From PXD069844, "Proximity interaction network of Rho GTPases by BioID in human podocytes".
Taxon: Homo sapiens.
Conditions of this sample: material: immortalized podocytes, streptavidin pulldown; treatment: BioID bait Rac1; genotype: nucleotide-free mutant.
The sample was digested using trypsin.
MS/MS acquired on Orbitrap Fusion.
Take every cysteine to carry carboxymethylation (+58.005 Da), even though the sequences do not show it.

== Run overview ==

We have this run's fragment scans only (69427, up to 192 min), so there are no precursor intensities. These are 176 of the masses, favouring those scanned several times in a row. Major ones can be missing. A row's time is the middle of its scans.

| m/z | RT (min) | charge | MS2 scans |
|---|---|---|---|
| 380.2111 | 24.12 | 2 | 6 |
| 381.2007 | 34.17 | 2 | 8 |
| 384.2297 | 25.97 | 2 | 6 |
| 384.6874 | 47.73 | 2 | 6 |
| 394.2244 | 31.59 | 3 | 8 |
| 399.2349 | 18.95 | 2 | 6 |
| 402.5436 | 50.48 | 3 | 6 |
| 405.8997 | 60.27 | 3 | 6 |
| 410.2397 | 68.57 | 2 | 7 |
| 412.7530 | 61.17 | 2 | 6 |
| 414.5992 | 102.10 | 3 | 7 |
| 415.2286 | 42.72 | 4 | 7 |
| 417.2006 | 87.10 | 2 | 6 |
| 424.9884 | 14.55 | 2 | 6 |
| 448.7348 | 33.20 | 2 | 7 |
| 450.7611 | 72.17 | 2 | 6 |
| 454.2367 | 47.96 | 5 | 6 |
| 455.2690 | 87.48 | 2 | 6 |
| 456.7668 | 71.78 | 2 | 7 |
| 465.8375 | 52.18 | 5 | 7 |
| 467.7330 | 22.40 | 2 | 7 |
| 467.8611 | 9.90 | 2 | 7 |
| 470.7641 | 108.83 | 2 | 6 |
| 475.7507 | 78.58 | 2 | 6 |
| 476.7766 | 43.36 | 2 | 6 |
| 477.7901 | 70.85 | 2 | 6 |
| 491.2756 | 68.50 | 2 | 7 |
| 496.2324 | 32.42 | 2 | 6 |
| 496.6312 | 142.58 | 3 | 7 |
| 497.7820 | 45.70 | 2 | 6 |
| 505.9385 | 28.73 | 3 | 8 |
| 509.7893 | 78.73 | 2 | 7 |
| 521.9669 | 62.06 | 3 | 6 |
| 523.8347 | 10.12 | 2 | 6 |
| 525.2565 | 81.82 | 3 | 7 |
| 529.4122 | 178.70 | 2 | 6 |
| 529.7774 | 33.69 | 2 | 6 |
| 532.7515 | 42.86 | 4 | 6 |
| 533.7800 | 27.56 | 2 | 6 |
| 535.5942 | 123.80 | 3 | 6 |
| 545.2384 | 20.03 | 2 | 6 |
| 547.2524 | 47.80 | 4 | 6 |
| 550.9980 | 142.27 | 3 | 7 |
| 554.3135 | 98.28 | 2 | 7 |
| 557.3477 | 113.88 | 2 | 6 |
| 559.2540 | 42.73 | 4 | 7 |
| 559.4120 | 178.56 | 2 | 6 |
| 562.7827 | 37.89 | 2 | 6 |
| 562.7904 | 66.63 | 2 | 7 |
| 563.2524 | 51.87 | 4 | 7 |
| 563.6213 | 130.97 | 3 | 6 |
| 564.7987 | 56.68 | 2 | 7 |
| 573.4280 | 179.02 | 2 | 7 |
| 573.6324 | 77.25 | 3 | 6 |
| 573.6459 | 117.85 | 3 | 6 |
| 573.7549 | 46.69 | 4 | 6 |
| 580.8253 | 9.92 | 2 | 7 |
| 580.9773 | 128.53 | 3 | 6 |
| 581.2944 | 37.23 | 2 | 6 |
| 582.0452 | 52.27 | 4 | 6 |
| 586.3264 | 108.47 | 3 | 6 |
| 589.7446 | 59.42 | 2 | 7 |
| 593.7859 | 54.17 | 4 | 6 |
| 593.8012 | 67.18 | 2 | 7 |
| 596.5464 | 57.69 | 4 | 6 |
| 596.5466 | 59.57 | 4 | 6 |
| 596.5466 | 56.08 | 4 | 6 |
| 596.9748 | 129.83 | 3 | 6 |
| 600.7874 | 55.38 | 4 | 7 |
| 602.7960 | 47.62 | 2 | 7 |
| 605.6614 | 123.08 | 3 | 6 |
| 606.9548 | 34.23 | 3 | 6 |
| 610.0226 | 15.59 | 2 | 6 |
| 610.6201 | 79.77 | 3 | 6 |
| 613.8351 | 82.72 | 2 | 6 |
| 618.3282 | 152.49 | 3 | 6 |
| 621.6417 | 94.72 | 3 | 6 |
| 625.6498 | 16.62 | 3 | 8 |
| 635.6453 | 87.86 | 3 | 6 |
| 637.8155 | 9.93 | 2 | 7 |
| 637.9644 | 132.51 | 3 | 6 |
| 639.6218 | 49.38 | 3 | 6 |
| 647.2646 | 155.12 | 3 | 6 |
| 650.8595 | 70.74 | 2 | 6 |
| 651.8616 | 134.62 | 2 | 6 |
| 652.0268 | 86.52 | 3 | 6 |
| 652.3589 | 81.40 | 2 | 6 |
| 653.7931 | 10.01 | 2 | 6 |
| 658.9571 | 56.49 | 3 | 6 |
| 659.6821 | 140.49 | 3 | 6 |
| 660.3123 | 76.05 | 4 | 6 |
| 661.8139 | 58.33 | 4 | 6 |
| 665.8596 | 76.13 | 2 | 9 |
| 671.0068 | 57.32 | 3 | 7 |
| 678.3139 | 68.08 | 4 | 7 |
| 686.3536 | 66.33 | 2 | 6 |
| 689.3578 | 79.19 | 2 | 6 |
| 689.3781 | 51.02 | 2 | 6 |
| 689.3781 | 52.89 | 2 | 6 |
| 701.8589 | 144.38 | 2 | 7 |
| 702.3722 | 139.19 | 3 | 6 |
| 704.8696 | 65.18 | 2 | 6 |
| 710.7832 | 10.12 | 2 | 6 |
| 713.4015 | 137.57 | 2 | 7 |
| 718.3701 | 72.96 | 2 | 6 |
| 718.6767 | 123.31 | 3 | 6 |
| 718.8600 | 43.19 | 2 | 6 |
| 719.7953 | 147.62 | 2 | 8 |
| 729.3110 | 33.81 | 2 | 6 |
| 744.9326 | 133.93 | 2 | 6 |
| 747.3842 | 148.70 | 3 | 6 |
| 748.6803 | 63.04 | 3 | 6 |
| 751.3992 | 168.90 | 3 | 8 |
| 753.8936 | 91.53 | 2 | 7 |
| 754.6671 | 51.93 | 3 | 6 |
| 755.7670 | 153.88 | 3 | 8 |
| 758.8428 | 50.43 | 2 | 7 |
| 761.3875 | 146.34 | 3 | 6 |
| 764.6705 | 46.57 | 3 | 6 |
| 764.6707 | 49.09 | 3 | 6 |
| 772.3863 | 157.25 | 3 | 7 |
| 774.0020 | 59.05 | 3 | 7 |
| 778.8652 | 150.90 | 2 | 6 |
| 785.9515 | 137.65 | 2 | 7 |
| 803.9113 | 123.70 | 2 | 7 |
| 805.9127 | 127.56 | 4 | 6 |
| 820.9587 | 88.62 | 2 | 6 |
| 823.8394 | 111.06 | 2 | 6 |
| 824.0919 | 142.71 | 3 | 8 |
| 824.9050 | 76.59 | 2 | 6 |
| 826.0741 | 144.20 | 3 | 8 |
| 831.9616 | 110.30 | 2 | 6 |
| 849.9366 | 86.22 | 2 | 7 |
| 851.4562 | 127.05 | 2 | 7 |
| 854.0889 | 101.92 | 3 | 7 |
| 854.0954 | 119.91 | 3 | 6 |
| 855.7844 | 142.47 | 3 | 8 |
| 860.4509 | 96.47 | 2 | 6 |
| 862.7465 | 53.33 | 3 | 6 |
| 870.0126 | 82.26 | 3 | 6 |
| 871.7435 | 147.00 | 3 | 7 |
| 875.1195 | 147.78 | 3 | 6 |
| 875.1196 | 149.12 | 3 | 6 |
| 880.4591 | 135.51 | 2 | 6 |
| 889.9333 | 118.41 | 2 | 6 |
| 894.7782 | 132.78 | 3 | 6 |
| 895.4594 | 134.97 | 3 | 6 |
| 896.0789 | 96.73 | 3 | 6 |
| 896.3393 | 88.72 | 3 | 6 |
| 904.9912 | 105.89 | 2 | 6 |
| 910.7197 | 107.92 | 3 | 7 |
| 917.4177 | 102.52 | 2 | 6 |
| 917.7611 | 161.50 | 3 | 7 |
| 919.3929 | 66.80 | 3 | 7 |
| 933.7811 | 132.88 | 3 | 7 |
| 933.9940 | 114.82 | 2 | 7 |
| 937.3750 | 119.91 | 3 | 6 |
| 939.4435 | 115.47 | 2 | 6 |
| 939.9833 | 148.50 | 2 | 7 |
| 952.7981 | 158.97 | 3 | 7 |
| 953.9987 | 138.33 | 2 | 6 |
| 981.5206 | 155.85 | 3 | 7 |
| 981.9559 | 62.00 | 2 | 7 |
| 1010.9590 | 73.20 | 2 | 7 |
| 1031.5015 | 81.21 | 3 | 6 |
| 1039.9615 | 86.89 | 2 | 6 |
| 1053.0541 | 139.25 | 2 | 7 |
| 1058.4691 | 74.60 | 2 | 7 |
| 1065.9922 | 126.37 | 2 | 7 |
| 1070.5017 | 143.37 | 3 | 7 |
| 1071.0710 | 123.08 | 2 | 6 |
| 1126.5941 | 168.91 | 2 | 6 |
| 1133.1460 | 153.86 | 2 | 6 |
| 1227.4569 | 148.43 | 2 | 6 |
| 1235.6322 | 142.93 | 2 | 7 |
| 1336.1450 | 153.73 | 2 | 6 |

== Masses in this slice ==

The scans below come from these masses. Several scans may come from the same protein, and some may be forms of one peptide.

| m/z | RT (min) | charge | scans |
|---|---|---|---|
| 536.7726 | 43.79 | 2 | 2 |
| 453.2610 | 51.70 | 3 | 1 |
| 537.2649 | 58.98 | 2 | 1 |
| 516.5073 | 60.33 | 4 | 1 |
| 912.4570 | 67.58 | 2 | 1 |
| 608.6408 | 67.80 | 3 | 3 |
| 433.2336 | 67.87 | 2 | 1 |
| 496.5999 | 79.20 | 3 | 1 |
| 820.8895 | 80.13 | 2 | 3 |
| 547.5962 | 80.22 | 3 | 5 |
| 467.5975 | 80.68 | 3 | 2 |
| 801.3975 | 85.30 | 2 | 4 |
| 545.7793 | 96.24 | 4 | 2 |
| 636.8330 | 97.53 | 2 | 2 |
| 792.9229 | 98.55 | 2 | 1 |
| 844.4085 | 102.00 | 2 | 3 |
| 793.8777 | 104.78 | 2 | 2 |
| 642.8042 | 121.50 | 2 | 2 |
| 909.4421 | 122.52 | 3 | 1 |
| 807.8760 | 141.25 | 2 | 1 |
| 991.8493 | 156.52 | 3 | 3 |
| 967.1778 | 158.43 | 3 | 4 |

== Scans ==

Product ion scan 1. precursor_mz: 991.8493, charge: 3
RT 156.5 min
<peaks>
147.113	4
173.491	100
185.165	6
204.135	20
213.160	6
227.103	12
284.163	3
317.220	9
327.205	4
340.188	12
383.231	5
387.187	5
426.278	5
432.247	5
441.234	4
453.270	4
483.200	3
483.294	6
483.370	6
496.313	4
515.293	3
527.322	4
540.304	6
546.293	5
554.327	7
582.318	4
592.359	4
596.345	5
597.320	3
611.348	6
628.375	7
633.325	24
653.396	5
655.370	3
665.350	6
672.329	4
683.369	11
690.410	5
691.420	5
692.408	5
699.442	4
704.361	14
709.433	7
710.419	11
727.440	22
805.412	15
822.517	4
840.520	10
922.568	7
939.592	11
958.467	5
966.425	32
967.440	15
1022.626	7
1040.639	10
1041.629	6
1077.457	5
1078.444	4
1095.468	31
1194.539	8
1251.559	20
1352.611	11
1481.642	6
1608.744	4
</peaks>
Matched peaks:
147.11 y1
204.14 y2
317.22 y3
432.25 y4
546.29 y5
633.33 y6
704.36 y7
805.41 y8
966.43 y9
1095.47 y10
1194.54 y11
1251.56 y12
1352.61 y13
1481.64 y14
213.16 b2
628.38 b6
727.44 b7
840.52 b8
939.59 b9
1040.64 b10
1077.46 y10-H2O
1078.44 y10-NH3
958.47 y18-H2O 2+
383.23 b4-H2O
496.31 b5-H2O
611.35 b6-NH3
709.43 b7-H2O
710.42 b7-NH3
822.52 b8-H2O
922.57 b9-NH3
1022.63 b10-H2O
185.17 a2
699.44 a7
227.10 PE internal
327.21 LNV internal
340.19 PEL internal
387.19 ETGV internal
441.23 TPEL internal
453.27 PELL internal
582.32 PELLE internal
683.37 PELLET internal
Shortlist:
* VLSTLNVLVTPELLETGVECTASNDLGK - 99%
From: Cell surface glycoprotein MUC18 (MCAM, P43121)

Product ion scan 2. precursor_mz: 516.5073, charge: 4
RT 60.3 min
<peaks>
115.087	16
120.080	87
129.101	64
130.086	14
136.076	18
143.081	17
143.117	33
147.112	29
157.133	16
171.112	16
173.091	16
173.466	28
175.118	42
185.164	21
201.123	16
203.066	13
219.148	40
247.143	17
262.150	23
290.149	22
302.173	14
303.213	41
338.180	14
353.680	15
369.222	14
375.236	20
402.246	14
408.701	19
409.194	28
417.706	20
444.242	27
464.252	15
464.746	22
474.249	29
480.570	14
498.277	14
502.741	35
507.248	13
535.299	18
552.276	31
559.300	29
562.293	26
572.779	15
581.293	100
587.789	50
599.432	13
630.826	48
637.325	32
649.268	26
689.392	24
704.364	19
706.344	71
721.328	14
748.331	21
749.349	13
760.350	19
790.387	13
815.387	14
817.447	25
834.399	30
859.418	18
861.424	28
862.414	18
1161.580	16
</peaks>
Matched peaks:
175.12 y1
303.21 y2
562.29 y5
706.34 y7
353.68 y7 2+
834.40 y8
417.71 y8 2+
474.25 y9 2+
559.30 y11 2+
203.07 b2
444.24 b4
408.70 y8-H2O 2+
409.19 y8-NH3 2+
262.15 b5-H2O 2+
Shortlist:
* SDKLPEEM(ox)GLLQGSSGDKR - 99%
From: Cell surface glycoprotein MUC18 (MCAM, P43121)

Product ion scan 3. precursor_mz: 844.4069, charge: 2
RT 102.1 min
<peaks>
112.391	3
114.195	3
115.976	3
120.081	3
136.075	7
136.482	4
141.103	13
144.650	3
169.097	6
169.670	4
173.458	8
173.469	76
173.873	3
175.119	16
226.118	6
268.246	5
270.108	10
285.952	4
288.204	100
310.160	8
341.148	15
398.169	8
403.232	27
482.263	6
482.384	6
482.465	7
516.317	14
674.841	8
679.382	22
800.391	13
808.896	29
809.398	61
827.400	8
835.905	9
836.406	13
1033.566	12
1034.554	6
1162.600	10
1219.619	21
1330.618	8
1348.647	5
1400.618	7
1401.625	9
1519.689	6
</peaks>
Matched peaks:
175.12 y1
288.20 y2
403.23 y3
516.32 y4
679.38 y5
1033.57 y6
1162.60 y7
1219.62 y8
808.90 y12 2+
169.10 b2
226.12 b3
341.15 b4
1400.62 b11
800.39 y12-NH3 2+
141.10 a2
835.91 precursor-NH3 2+
270.11 PGD internal
398.17 PGDQ internal
136.08 imm(Y)
836.41 precursor-NH3 2+ isotope
1401.63 b11 isotope
Shortlist:
* APGDQGEK(bio)YIDLR - 90%
From: Cell surface glycoprotein MUC18 (MCAM, P43121)

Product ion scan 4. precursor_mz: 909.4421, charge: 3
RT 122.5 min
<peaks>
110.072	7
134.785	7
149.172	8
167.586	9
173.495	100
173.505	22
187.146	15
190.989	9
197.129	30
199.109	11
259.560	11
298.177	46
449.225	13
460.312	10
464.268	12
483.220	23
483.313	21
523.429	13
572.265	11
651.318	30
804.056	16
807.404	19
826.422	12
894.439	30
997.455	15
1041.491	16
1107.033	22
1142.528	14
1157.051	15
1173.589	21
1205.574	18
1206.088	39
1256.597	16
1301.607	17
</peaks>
Matched peaks:
449.23 y3
651.32 y5
807.40 y7
894.44 y8
1041.49 y9
1142.53 y10
1107.03 y20 2+
1206.09 y22 2+
1256.60 y23 2+
197.13 b2-H2O
298.18 b3-H2O
187.15 a2
199.11 TP internal
110.07 imm(H)
Shortlist:
* LTTPTYGDLN(deam)HLVSATM(ox)SGVTTCLR - 60%
* LTTPTYGDLNHLVSATM(ox)SGVTTCLR picked at isotope +1 - 20%
The extra dalton could be deamidation or an isotope peak.
From: Tubulin beta-4B chain (TUBB4B, P68371) (or a close relative), if the peptide is right

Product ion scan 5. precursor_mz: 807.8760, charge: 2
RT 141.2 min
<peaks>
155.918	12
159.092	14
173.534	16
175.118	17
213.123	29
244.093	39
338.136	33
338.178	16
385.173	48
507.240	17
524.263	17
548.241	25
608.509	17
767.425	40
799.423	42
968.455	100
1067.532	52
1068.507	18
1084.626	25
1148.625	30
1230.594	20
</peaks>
Matched peaks:
175.12 y1
338.18 y2
524.26 y3
968.46 y7
1067.53 y8
1230.59 y9
213.12 b2
385.17 b4
548.24 b5
507.24 y3-NH3
244.09 AGD internal
159.09 imm(W)
Shortlist:
* (fo)-IAGDYVSEEVWYR - 90%
From: AP-2 complex subunit alpha-1 (AP2A1, O95782) (or a close relative)

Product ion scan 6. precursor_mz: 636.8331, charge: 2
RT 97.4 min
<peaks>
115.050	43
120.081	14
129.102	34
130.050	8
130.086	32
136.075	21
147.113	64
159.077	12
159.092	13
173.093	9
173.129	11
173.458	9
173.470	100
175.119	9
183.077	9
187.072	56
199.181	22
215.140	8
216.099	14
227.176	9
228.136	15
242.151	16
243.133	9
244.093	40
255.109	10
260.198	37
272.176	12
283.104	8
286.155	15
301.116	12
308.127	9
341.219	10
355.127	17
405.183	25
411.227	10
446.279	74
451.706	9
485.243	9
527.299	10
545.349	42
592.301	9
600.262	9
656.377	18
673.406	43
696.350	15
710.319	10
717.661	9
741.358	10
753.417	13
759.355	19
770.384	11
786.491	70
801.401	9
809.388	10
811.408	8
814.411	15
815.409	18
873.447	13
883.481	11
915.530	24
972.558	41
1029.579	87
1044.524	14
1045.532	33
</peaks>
Matched peaks:
147.11 y1
260.20 y2
446.28 y3
545.35 y4
673.41 y5
786.49 y6
915.53 y7
972.56 y8
1029.58 y9
115.05 b2
244.09 b3
301.12 b4
600.26 b7
129.10 y1-H2O
130.09 y1-NH3
656.38 y5-NH3
283.10 b4-H2O
710.32 b8-H2O
809.39 b9-H2O
216.10 a3
159.08 GE-CO internal
187.07 GE internal
215.14 EL-CO internal
228.14 QV internal
242.15 LQ internal
243.13 EL internal
286.16 VW internal
341.22 LQV internal
527.30 LQVW internal
159.09 imm(W)
Shortlist:
* GGEGGELQVWIK - 99%
From: Synaptotagmin-like protein 4 (SYTL4, Q96C24)

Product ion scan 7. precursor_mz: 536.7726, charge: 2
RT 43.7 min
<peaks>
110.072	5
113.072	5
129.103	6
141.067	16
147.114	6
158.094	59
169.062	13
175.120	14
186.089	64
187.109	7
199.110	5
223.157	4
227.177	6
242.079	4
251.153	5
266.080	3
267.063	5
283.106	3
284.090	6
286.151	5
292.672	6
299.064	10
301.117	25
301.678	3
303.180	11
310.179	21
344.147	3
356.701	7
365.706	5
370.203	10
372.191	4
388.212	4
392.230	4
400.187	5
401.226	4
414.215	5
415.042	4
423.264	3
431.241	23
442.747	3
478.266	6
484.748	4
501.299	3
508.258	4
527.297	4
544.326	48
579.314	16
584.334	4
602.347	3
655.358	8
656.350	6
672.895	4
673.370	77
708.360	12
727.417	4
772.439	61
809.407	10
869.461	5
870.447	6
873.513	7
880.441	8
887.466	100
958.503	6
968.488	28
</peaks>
Matched peaks:
175.12 y1
303.18 y2
431.24 y3
544.33 y4
673.37 y5
772.44 y6
887.47 y7
958.50 y8
186.09 b2
301.12 b3
400.19 b4
286.15 y2-NH3
414.22 y3-NH3
527.30 y4-NH3
655.36 y5-H2O
869.46 y7-H2O
870.45 y7-NH3
169.06 b2-NH3
283.11 b3-H2O
284.09 b3-NH3
158.09 a2
372.19 a4
344.15 DVE internal
Shortlist:
* NADVELQQR - 99%
From: AP-2 complex subunit alpha-1 (AP2A1, O95782) (or a close relative)

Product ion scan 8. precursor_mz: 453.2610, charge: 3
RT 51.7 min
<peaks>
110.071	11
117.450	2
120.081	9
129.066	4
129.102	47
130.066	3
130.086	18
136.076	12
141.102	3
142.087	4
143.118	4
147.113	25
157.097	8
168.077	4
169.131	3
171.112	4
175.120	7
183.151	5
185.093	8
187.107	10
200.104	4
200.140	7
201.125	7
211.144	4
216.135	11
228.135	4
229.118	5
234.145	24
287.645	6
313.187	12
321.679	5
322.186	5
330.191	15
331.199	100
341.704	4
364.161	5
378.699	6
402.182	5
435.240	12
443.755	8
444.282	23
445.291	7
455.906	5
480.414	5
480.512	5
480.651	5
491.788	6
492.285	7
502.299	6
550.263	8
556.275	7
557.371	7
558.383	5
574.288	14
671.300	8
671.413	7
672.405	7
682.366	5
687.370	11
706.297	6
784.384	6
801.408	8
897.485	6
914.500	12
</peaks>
Matched peaks:
147.11 y1
234.15 y2
331.20 y3
444.28 y4
557.37 y5
671.41 y6
216.14 b2
574.29 b5
287.65 b5 2+
687.37 b6
801.41 b7
914.50 b8
129.10 y1-H2O
130.09 y1-NH3
313.19 y3-H2O
157.10 y3-H2O 2+
556.28 b5-H2O
784.38 b7-NH3
897.49 b8-NH3
183.15 LP-CO internal
185.09 PS internal
200.14 IN-CO internal
201.13 DI-CO internal
211.14 LP internal
228.14 IN internal
229.12 DI internal
Shortlist:
* SKKDDINLLPSK - 99%
From: Targeting protein for Xklp2 (TPX2, Q9ULW0)

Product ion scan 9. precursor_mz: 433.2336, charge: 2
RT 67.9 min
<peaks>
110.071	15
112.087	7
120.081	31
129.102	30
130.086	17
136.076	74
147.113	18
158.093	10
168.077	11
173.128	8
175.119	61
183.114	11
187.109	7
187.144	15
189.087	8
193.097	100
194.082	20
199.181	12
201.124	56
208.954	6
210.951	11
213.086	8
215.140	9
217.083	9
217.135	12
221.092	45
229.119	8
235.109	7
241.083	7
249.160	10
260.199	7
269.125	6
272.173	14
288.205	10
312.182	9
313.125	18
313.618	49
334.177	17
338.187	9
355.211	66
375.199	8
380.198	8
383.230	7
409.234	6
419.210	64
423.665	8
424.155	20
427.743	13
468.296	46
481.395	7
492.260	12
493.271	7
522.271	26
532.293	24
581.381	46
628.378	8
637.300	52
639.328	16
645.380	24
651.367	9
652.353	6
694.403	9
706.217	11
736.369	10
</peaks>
Matched peaks:
175.12 y1
419.21 y3
532.29 y4
645.38 y5
221.09 b2
334.18 b3
158.09 y1-NH3
355.21 y3-CH4SO
468.30 y4-CH4SO
581.38 y5-CH4SO
193.10 a2
112.09 imm(R-NH3)
136.08 imm(Y)
Shortlist:
* GYLLPM(ox)R - 95%
From: Synaptotagmin-like protein 4 (SYTL4, Q96C24)

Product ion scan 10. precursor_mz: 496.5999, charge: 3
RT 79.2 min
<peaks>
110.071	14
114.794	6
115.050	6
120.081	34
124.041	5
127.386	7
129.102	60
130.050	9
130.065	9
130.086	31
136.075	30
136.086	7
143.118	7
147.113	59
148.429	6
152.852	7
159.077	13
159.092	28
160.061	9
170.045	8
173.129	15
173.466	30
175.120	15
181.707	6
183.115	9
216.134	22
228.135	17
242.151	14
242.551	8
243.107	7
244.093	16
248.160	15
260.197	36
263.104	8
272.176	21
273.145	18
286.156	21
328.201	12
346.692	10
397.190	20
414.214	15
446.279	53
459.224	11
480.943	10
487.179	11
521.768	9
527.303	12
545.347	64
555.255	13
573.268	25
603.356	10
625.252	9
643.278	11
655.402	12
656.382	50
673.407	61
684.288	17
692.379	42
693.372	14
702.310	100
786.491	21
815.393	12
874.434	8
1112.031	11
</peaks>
Relative to scan 6, the neutral mass is about 215.13 Da heavier. Shared peaks include scan 6's y1, y2, y3, y4, y5 and y6. Shifted by that mass: scan 6's b3 to 459.22 (b5 here), b7 to 815.39 (b9 here).
Matched peaks:
147.11 y1
260.20 y2
446.28 y3
545.35 y4
673.41 y5
786.49 y6
216.13 b2
459.22 b5
573.27 b7
702.31 b8
815.39 b9
521.77 b11 2+
129.10 y1-H2O
130.09 y1-NH3
656.38 y5-NH3
692.38 y13-NH3 2+
555.26 b7-H2O
115.05 GG internal
228.14 QV internal
242.15 LQ internal
244.09 GGE internal
286.16 VW internal
414.21 QVW internal
527.30 LQVW internal
159.09 imm(W)
Shortlist:
* SKGGEGGELQVWIK - 99%
From: Synaptotagmin-like protein 4 (SYTL4, Q96C24)

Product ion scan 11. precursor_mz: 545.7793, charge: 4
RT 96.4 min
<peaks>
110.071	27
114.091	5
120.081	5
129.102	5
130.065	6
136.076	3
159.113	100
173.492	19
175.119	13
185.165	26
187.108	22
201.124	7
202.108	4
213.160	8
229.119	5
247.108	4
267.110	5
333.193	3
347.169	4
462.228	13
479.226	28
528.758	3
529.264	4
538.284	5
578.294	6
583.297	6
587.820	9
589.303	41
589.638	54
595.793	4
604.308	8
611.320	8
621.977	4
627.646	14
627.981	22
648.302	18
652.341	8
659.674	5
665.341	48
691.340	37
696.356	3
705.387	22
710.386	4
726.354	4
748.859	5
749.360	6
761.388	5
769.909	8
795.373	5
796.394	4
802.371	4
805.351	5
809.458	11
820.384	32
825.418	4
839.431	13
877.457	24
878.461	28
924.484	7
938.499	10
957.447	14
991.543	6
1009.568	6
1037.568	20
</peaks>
Matched peaks:
175.12 y1
347.17 y3
604.31 y6
691.34 y7
820.38 y8
957.45 y9
479.23 y9 2+
528.76 y10 2+
578.29 y11 2+
748.86 y14 2+
589.30 y16 3+
627.65 y17 3+
665.34 y18 3+
187.11 b2
802.37 y8-H2O
159.11 a2
185.17 VI-CO internal
201.12 SL internal
213.16 VI internal
229.12 ID internal
267.11 HE internal
110.07 imm(H)
529.26 y10 2+ isotope
589.64 y16 3+ isotope
627.98 y17 3+ isotope
749.36 y14 2+ isotope
Shortlist:
* SVIDLRPEDVVHESGSLGDR - 99%
From: Synaptotagmin-like protein 4 (SYTL4, Q96C24)

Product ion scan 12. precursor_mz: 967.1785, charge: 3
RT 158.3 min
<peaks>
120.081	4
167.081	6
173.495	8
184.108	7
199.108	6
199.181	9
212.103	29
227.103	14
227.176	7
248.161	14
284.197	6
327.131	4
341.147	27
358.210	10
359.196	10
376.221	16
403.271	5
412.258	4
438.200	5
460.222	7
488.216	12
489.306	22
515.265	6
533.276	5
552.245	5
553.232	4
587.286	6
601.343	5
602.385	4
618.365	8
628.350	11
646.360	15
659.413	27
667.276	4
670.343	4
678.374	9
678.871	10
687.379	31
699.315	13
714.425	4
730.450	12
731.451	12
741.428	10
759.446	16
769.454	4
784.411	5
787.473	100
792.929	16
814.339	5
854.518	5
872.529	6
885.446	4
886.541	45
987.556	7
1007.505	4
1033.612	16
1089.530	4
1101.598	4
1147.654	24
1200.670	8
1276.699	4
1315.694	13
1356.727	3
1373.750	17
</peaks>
Matched peaks:
248.16 y2
376.22 y3
489.31 y4
602.39 y5
659.41 y6
730.45 y7
787.47 y8
886.54 y9
1033.61 y10
1147.65 y11
1276.70 y12
1373.75 y13
687.38 y13 2+
792.93 y15 2+
227.18 b2
284.20 b3
646.36 b7
759.45 b8
872.53 b9
987.56 b10
1101.60 b11
1200.67 b12
1315.69 b13
358.21 y3-H2O
359.20 y3-NH3
769.45 y8-H2O
1356.73 y13-NH3
678.37 y13-H2O 2+
678.87 y13-NH3 2+
784.41 y15-NH3 2+
628.35 b7-H2O
741.43 b8-H2O
854.52 b9-H2O
199.18 a2
618.37 a7
731.45 a8
184.11 PN-CO internal
199.11 PE-CO internal
212.10 PN internal
227.10 PE internal
327.13 DPN internal
341.15 NPE internal
412.26 GIIQ internal
438.20 PNPE internal
488.22 PENF internal
552.25 PNPEN internal
587.29 PENFV internal
699.32 PNPENF internal
120.08 imm(F)
Shortlist:
* LLGFGSALLDNVDPNPENFVGAGIIQTK - 99%
From: AP-2 complex subunit alpha-1 (AP2A1, O95782)

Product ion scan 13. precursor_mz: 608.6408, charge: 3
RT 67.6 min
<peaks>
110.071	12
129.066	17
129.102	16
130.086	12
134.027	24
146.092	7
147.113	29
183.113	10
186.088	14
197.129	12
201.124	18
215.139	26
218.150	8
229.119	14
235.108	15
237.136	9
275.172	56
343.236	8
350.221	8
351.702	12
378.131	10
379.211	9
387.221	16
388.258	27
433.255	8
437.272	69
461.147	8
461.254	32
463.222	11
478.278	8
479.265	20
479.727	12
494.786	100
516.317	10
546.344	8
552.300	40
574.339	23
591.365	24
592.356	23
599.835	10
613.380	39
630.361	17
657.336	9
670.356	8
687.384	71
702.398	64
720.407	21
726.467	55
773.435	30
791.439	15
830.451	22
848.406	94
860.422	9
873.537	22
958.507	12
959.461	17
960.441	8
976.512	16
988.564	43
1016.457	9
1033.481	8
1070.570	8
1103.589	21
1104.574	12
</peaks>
Matched peaks:
147.11 y1
218.15 y2
275.17 y3
388.26 y4
516.32 y5
630.36 y6
687.38 y7
848.41 y8
1033.48 y10
479.27 b4
592.36 b5
720.41 b6
791.44 b7
129.10 y1-H2O
130.09 y1-NH3
201.12 y2-NH3
670.36 y7-NH3
1016.46 y10-NH3
461.25 b4-H2O
574.34 b5-H2O
702.40 b6-H2O
351.70 b6-H2O 2+
773.44 b7-H2O
387.22 b7-H2O 2+
830.45 b8-H2O
958.51 b9-H2O
215.14 a2
129.07 AG internal
186.09 GQ internal
237.14 VH internal
350.22 IVH internal
379.21 HIQ internal
461.15 QCGN internal
478.28 VHIQ internal
110.07 imm(H)
Shortlist:
* EIVHIQAGQCGNQIGAK - 50%
* EIVHLQAGQCGNQIGAK - 50%
These differ only by I and L, which have the same mass.
From: Tubulin beta-4B chain (TUBB4B, P68371) (or a close relative)

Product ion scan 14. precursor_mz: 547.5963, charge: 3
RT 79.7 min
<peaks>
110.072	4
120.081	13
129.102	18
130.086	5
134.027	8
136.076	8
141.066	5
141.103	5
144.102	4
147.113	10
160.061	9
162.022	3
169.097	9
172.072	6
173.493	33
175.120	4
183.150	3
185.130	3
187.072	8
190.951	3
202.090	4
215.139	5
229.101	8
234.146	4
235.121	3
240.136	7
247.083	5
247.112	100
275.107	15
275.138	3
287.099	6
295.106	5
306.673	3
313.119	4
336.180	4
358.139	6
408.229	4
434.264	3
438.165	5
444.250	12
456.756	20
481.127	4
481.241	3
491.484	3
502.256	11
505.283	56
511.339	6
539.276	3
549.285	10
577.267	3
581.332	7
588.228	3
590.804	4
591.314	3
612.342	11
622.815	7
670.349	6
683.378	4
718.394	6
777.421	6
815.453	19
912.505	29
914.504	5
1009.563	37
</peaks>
Matched peaks:
147.11 y1
234.15 y2
434.26 y4
581.33 y5
718.39 y6
815.45 y7
408.23 y7 2+
912.51 y8
456.76 y8 2+
1009.56 y9
505.28 y9 2+
590.80 y11 2+
275.11 b2
129.10 y1-H2O
130.09 y1-NH3
134.03 a1
247.11 a2
172.07 GN internal
185.13 LA internal
187.07 AD internal
235.12 PH internal
287.10 DGN internal
358.14 ADGN internal
110.07 imm(H)
120.08 imm(F)
Shortlist:
* CLADGNPPPHFSISK - 99%
From: Cell surface glycoprotein MUC18 (MCAM, P43121)

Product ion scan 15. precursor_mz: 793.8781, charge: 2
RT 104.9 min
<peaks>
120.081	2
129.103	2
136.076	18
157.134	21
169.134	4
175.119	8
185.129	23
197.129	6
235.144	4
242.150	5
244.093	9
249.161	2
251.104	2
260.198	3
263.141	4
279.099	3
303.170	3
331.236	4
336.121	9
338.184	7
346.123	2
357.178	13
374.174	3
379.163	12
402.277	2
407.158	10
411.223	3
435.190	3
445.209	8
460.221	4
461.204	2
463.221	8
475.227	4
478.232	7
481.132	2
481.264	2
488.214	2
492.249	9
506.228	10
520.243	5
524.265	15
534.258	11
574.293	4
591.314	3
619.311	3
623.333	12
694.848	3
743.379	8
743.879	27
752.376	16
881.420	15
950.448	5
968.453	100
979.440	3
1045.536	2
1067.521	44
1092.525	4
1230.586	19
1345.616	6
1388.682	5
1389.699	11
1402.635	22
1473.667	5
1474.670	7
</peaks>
Relative to scan 5, this peptide measures about 28.00 Da lighter. Recurring here: scan 5's y1, y2, y3, y7, y8 and y9. Shifted by that mass: scan 5's b2 to 185.13, b4 to 357.18, b5 to 520.24.
Matched peaks:
175.12 y1
338.18 y2
524.27 y3
623.33 y4
752.38 y5
881.42 y6
968.45 y7
1067.52 y8
1230.59 y9
1345.62 y10
1402.64 y11
1473.67 y12
185.13 b2
242.15 b3
357.18 b4
520.24 b5
619.31 b6
950.45 y7-H2O
157.13 a2
492.25 a5
591.31 a6
235.14 YV-CO internal
244.09 AGD internal
251.10 DY-CO internal
263.14 YV internal
279.10 DY internal
336.12 GDY internal
407.16 AGDY internal
435.19 GDYV internal
136.08 imm(Y)
1474.67 y12 isotope
Shortlist:
* IAGDYVSEEVWYR - 99%
From: AP-2 complex subunit alpha-1 (AP2A1, O95782) (or a close relative)

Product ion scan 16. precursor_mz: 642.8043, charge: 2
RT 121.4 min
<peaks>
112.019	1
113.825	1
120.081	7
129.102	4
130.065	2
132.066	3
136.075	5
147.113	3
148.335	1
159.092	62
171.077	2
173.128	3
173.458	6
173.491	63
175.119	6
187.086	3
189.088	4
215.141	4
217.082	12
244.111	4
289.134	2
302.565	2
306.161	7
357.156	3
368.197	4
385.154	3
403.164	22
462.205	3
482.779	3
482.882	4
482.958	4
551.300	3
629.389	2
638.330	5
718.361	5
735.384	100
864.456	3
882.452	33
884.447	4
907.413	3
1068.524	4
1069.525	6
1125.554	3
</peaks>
Matched peaks:
175.12 y1
882.45 y7
1068.52 y8
217.08 b2
403.16 b3
385.15 b3-H2O
189.09 a2
120.08 imm(F)
136.08 imm(Y)
159.09 imm(W)
Shortlist:
* ESWPSVFYNR - 80%
From: Tyrosinase (TYR, P14679), if the peptide is right

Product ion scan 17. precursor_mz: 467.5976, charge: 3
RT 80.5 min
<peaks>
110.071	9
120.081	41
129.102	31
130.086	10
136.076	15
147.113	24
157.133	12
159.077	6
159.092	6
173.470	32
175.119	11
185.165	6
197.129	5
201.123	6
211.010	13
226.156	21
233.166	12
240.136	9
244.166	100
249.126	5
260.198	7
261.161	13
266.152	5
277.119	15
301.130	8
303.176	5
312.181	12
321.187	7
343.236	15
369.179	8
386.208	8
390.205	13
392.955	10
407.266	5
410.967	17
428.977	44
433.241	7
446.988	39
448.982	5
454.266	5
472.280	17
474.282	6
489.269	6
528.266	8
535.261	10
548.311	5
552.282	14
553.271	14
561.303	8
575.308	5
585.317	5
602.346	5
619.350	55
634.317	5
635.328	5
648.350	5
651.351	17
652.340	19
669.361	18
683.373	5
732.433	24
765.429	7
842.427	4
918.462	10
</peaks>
Matched peaks:
147.11 y1
244.17 y2
343.24 y3
472.28 y4
619.35 y5
732.43 y6
386.21 b3
669.36 b6
129.10 y1-H2O
130.09 y1-NH3
226.16 y2-H2O
454.27 y4-H2O
240.14 b2-NH3
120.08 b2-H2O 2+
369.18 b3-NH3
552.28 b5-H2O
553.27 b5-NH3
651.35 b6-H2O
652.34 b6-NH3
765.43 b7-NH3
197.13 VP internal
233.17 LF-CO internal
249.13 FE-CO internal
261.16 LF internal
277.12 FE internal
390.21 LFE internal
Shortlist:
* QKEPSVLFEVPK - 99%
From: Synaptotagmin-like protein 4 (SYTL4, Q96C24)

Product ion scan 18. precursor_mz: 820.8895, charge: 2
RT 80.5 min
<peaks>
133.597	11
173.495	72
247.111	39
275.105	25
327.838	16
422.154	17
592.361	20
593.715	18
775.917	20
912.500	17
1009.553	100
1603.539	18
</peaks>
The same neutral mass as scan 14, at another charge. Recurring here: that scan's b2, y8 and y9.
Matched peaks:
912.50 y8
1009.55 y9
275.11 b2
247.11 a2
Shortlist:
* CLADGNPPPHFSISK - 60%
From: Cell surface glycoprotein MUC18 (MCAM, P43121), if the peptide is right

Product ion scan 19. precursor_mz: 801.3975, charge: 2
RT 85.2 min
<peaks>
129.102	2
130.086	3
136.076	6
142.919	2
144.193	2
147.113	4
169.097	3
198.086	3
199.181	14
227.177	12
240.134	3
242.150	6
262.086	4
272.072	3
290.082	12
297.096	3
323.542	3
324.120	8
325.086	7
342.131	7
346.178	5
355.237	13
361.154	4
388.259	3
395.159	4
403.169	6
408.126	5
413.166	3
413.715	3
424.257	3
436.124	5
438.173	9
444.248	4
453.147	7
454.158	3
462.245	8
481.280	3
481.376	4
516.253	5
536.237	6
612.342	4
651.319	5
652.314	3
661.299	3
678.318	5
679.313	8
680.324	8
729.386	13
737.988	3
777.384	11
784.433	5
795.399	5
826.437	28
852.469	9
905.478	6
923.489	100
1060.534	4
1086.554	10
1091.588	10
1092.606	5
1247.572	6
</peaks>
Matched peaks:
147.11 y1
388.26 y4
729.39 y7
826.44 y8
923.49 y9
462.25 y9 2+
1086.55 y10
1247.57 y11
227.18 b2
355.24 b3
516.25 b4
679.31 b5
129.10 y1-H2O
130.09 y1-NH3
905.48 y9-H2O
661.30 b5-H2O
199.18 a2
651.32 a5
242.15 LQ internal
262.09 QC-CO internal
290.08 QC internal
324.12 PED-H2O internal
325.09 CY internal
342.13 PED internal
403.17 LQC internal
453.15 QCY internal
536.24 PPPED internal
136.08 imm(Y)
Shortlist:
* LLQCYPPPEDAAVK - 99%
From: AP-2 complex subunit alpha-1 (AP2A1, O95782)

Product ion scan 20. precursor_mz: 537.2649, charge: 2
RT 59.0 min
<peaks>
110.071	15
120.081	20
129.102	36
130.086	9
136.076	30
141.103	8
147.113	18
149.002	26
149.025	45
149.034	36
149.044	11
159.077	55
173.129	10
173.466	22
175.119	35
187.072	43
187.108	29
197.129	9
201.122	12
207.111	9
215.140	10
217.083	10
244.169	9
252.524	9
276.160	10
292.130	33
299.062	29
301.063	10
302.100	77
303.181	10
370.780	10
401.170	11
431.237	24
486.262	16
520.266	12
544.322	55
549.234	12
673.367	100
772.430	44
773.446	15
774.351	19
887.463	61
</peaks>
Relative to scan 7, this peptide measures about 0.98 Da heavier. Recurring here: that scan's y1, y2, y3, y4, y5, y6 and y7. Shifted by that mass: scan 7's b2 to 187.07, b3 to 302.10, b4 to 401.17.
Matched peaks:
175.12 y1
303.18 y2
431.24 y3
544.32 y4
673.37 y5
772.43 y6
887.46 y7
187.07 b2
302.10 b3
401.17 b4
159.08 a2
Shortlist:
* N(deam)ADVELQQR - 98%
From: AP-2 complex subunit alpha-1 (AP2A1, O95782) (or a close relative)

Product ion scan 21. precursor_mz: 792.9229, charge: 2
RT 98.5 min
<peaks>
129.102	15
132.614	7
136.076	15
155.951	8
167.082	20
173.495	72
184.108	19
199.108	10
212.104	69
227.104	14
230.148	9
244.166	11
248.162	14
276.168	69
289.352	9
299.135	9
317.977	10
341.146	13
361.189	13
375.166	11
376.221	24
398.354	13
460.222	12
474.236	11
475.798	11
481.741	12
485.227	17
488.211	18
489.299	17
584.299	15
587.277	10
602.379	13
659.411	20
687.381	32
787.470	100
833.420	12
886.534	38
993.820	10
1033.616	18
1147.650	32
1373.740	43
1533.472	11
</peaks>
Compared with scan 12, this peptide measures about 1314.68 Da lighter. Shared peaks include scan 12's y5, y6, y8, y9, y10, y11, y13 and y13 2+.
Matched peaks:
248.16 y2
376.22 y3
489.30 y4
602.38 y5
659.41 y6
787.47 y8
886.53 y9
1033.62 y10
1147.65 y11
1373.74 y13
687.38 y13 2+
212.10 b2
129.10 y1-H2O
230.15 y2-H2O
184.11 a2
199.11 PE-CO internal
227.10 PE internal
341.15 NPE internal
361.19 NFV internal
Shortlist:
* PNPENFVGAGIIQTK - 99%
From: AP-2 complex subunit alpha-1 (AP2A1, O95782)

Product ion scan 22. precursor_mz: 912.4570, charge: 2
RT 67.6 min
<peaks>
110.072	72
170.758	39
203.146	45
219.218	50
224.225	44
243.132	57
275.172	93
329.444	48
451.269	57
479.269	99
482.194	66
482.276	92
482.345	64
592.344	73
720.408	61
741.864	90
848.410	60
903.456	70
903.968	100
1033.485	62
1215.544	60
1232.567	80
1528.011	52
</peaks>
Matched peaks:
275.17 y3
1033.49 y10
1232.57 y12
741.86 y14 2+
243.13 b2
479.27 b4
592.34 b5
720.41 b6
1215.54 y12-NH3
451.27 a4
903.46 precursor-H2O 2+
110.07 imm(H)
Shortlist:
* EIVHIQAGQCGNQIGAK - 45%
* EIVHLQAGQCGNQIGAK - 45%
These differ only by I and L, which have the same mass.
From: Tubulin beta-4B chain (TUBB4B, P68371) (or a close relative)

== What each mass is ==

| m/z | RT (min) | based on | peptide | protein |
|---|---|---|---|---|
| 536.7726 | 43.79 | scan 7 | NADVELQQR | AP2A1 (or a close relative) |
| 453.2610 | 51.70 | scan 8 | SKKDDINLLPSK | TPX2 |
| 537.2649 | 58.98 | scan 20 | N(deam)ADVELQQR | AP2A1 (or a close relative) |
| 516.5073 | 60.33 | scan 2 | SDKLPEEM(ox)GLLQGSSGDKR | MCAM |
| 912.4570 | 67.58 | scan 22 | EIVHIQAGQCGNQIGAK (I or L uncertain) | TUBB4B (or a close relative) |
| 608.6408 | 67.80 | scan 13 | EIVHIQAGQCGNQIGAK (I or L uncertain) | TUBB4B (or a close relative) |
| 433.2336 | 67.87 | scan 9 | GYLLPM(ox)R | SYTL4 |
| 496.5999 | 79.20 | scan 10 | SKGGEGGELQVWIK | SYTL4 |
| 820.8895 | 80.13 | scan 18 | CLADGNPPPHFSISK (uncertain) | MCAM, if the peptide is right |
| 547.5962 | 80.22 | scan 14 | CLADGNPPPHFSISK | MCAM |
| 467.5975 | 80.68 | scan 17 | QKEPSVLFEVPK | SYTL4 |
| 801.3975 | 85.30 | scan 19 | LLQCYPPPEDAAVK | AP2A1 |
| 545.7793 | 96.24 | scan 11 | SVIDLRPEDVVHESGSLGDR | SYTL4 |
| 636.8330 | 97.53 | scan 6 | GGEGGELQVWIK | SYTL4 |
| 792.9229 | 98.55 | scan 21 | PNPENFVGAGIIQTK | AP2A1 |
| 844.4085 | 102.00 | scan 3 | APGDQGEK(bio)YIDLR | MCAM |
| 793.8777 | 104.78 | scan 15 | IAGDYVSEEVWYR | AP2A1 (or a close relative) |
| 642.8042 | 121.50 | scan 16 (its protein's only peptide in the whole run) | ESWPSVFYNR (uncertain) | TYR, if the peptide is right (rests on one peptide) |
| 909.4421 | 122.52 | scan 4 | LTTPTYGDLN(deam)HLVSATM(ox)SGVTTCLR (uncertain) | TUBB4B (or a close relative), if the peptide is right |
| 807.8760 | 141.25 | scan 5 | (fo)-IAGDYVSEEVWYR | AP2A1 (or a close relative) |
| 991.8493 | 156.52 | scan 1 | VLSTLNVLVTPELLETGVECTASNDLGK | MCAM |
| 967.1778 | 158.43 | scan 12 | LLGFGSALLDNVDPNPENFVGAGIIQTK | AP2A1 |

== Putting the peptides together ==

- Scans 1, 2, 3 and 14: 4 peptides of Cell surface glycoprotein MUC18 (MCAM, P43121). These scans cover residues 272-286, 480-507 and 614-645 of its 646 residues. Scan 18 may belong here too.
- Scans 5, 7, 12, 15, 19, 20 and 21: 5 peptides of AP-2 complex subunit alpha-1 (AP2A1, O95782). These scans cover residues 264-277, 452-464, 571-579 and 908-935 of its 977 residues. 2 of the peptides could also come from a close relative.
- Scans 6, 9, 10, 11 and 17: 5 peptides of Synaptotagmin-like protein 4 (SYTL4, Q96C24). These scans cover residues 176-187, 274-293, 520-533 and 553-559 of its 671 residues.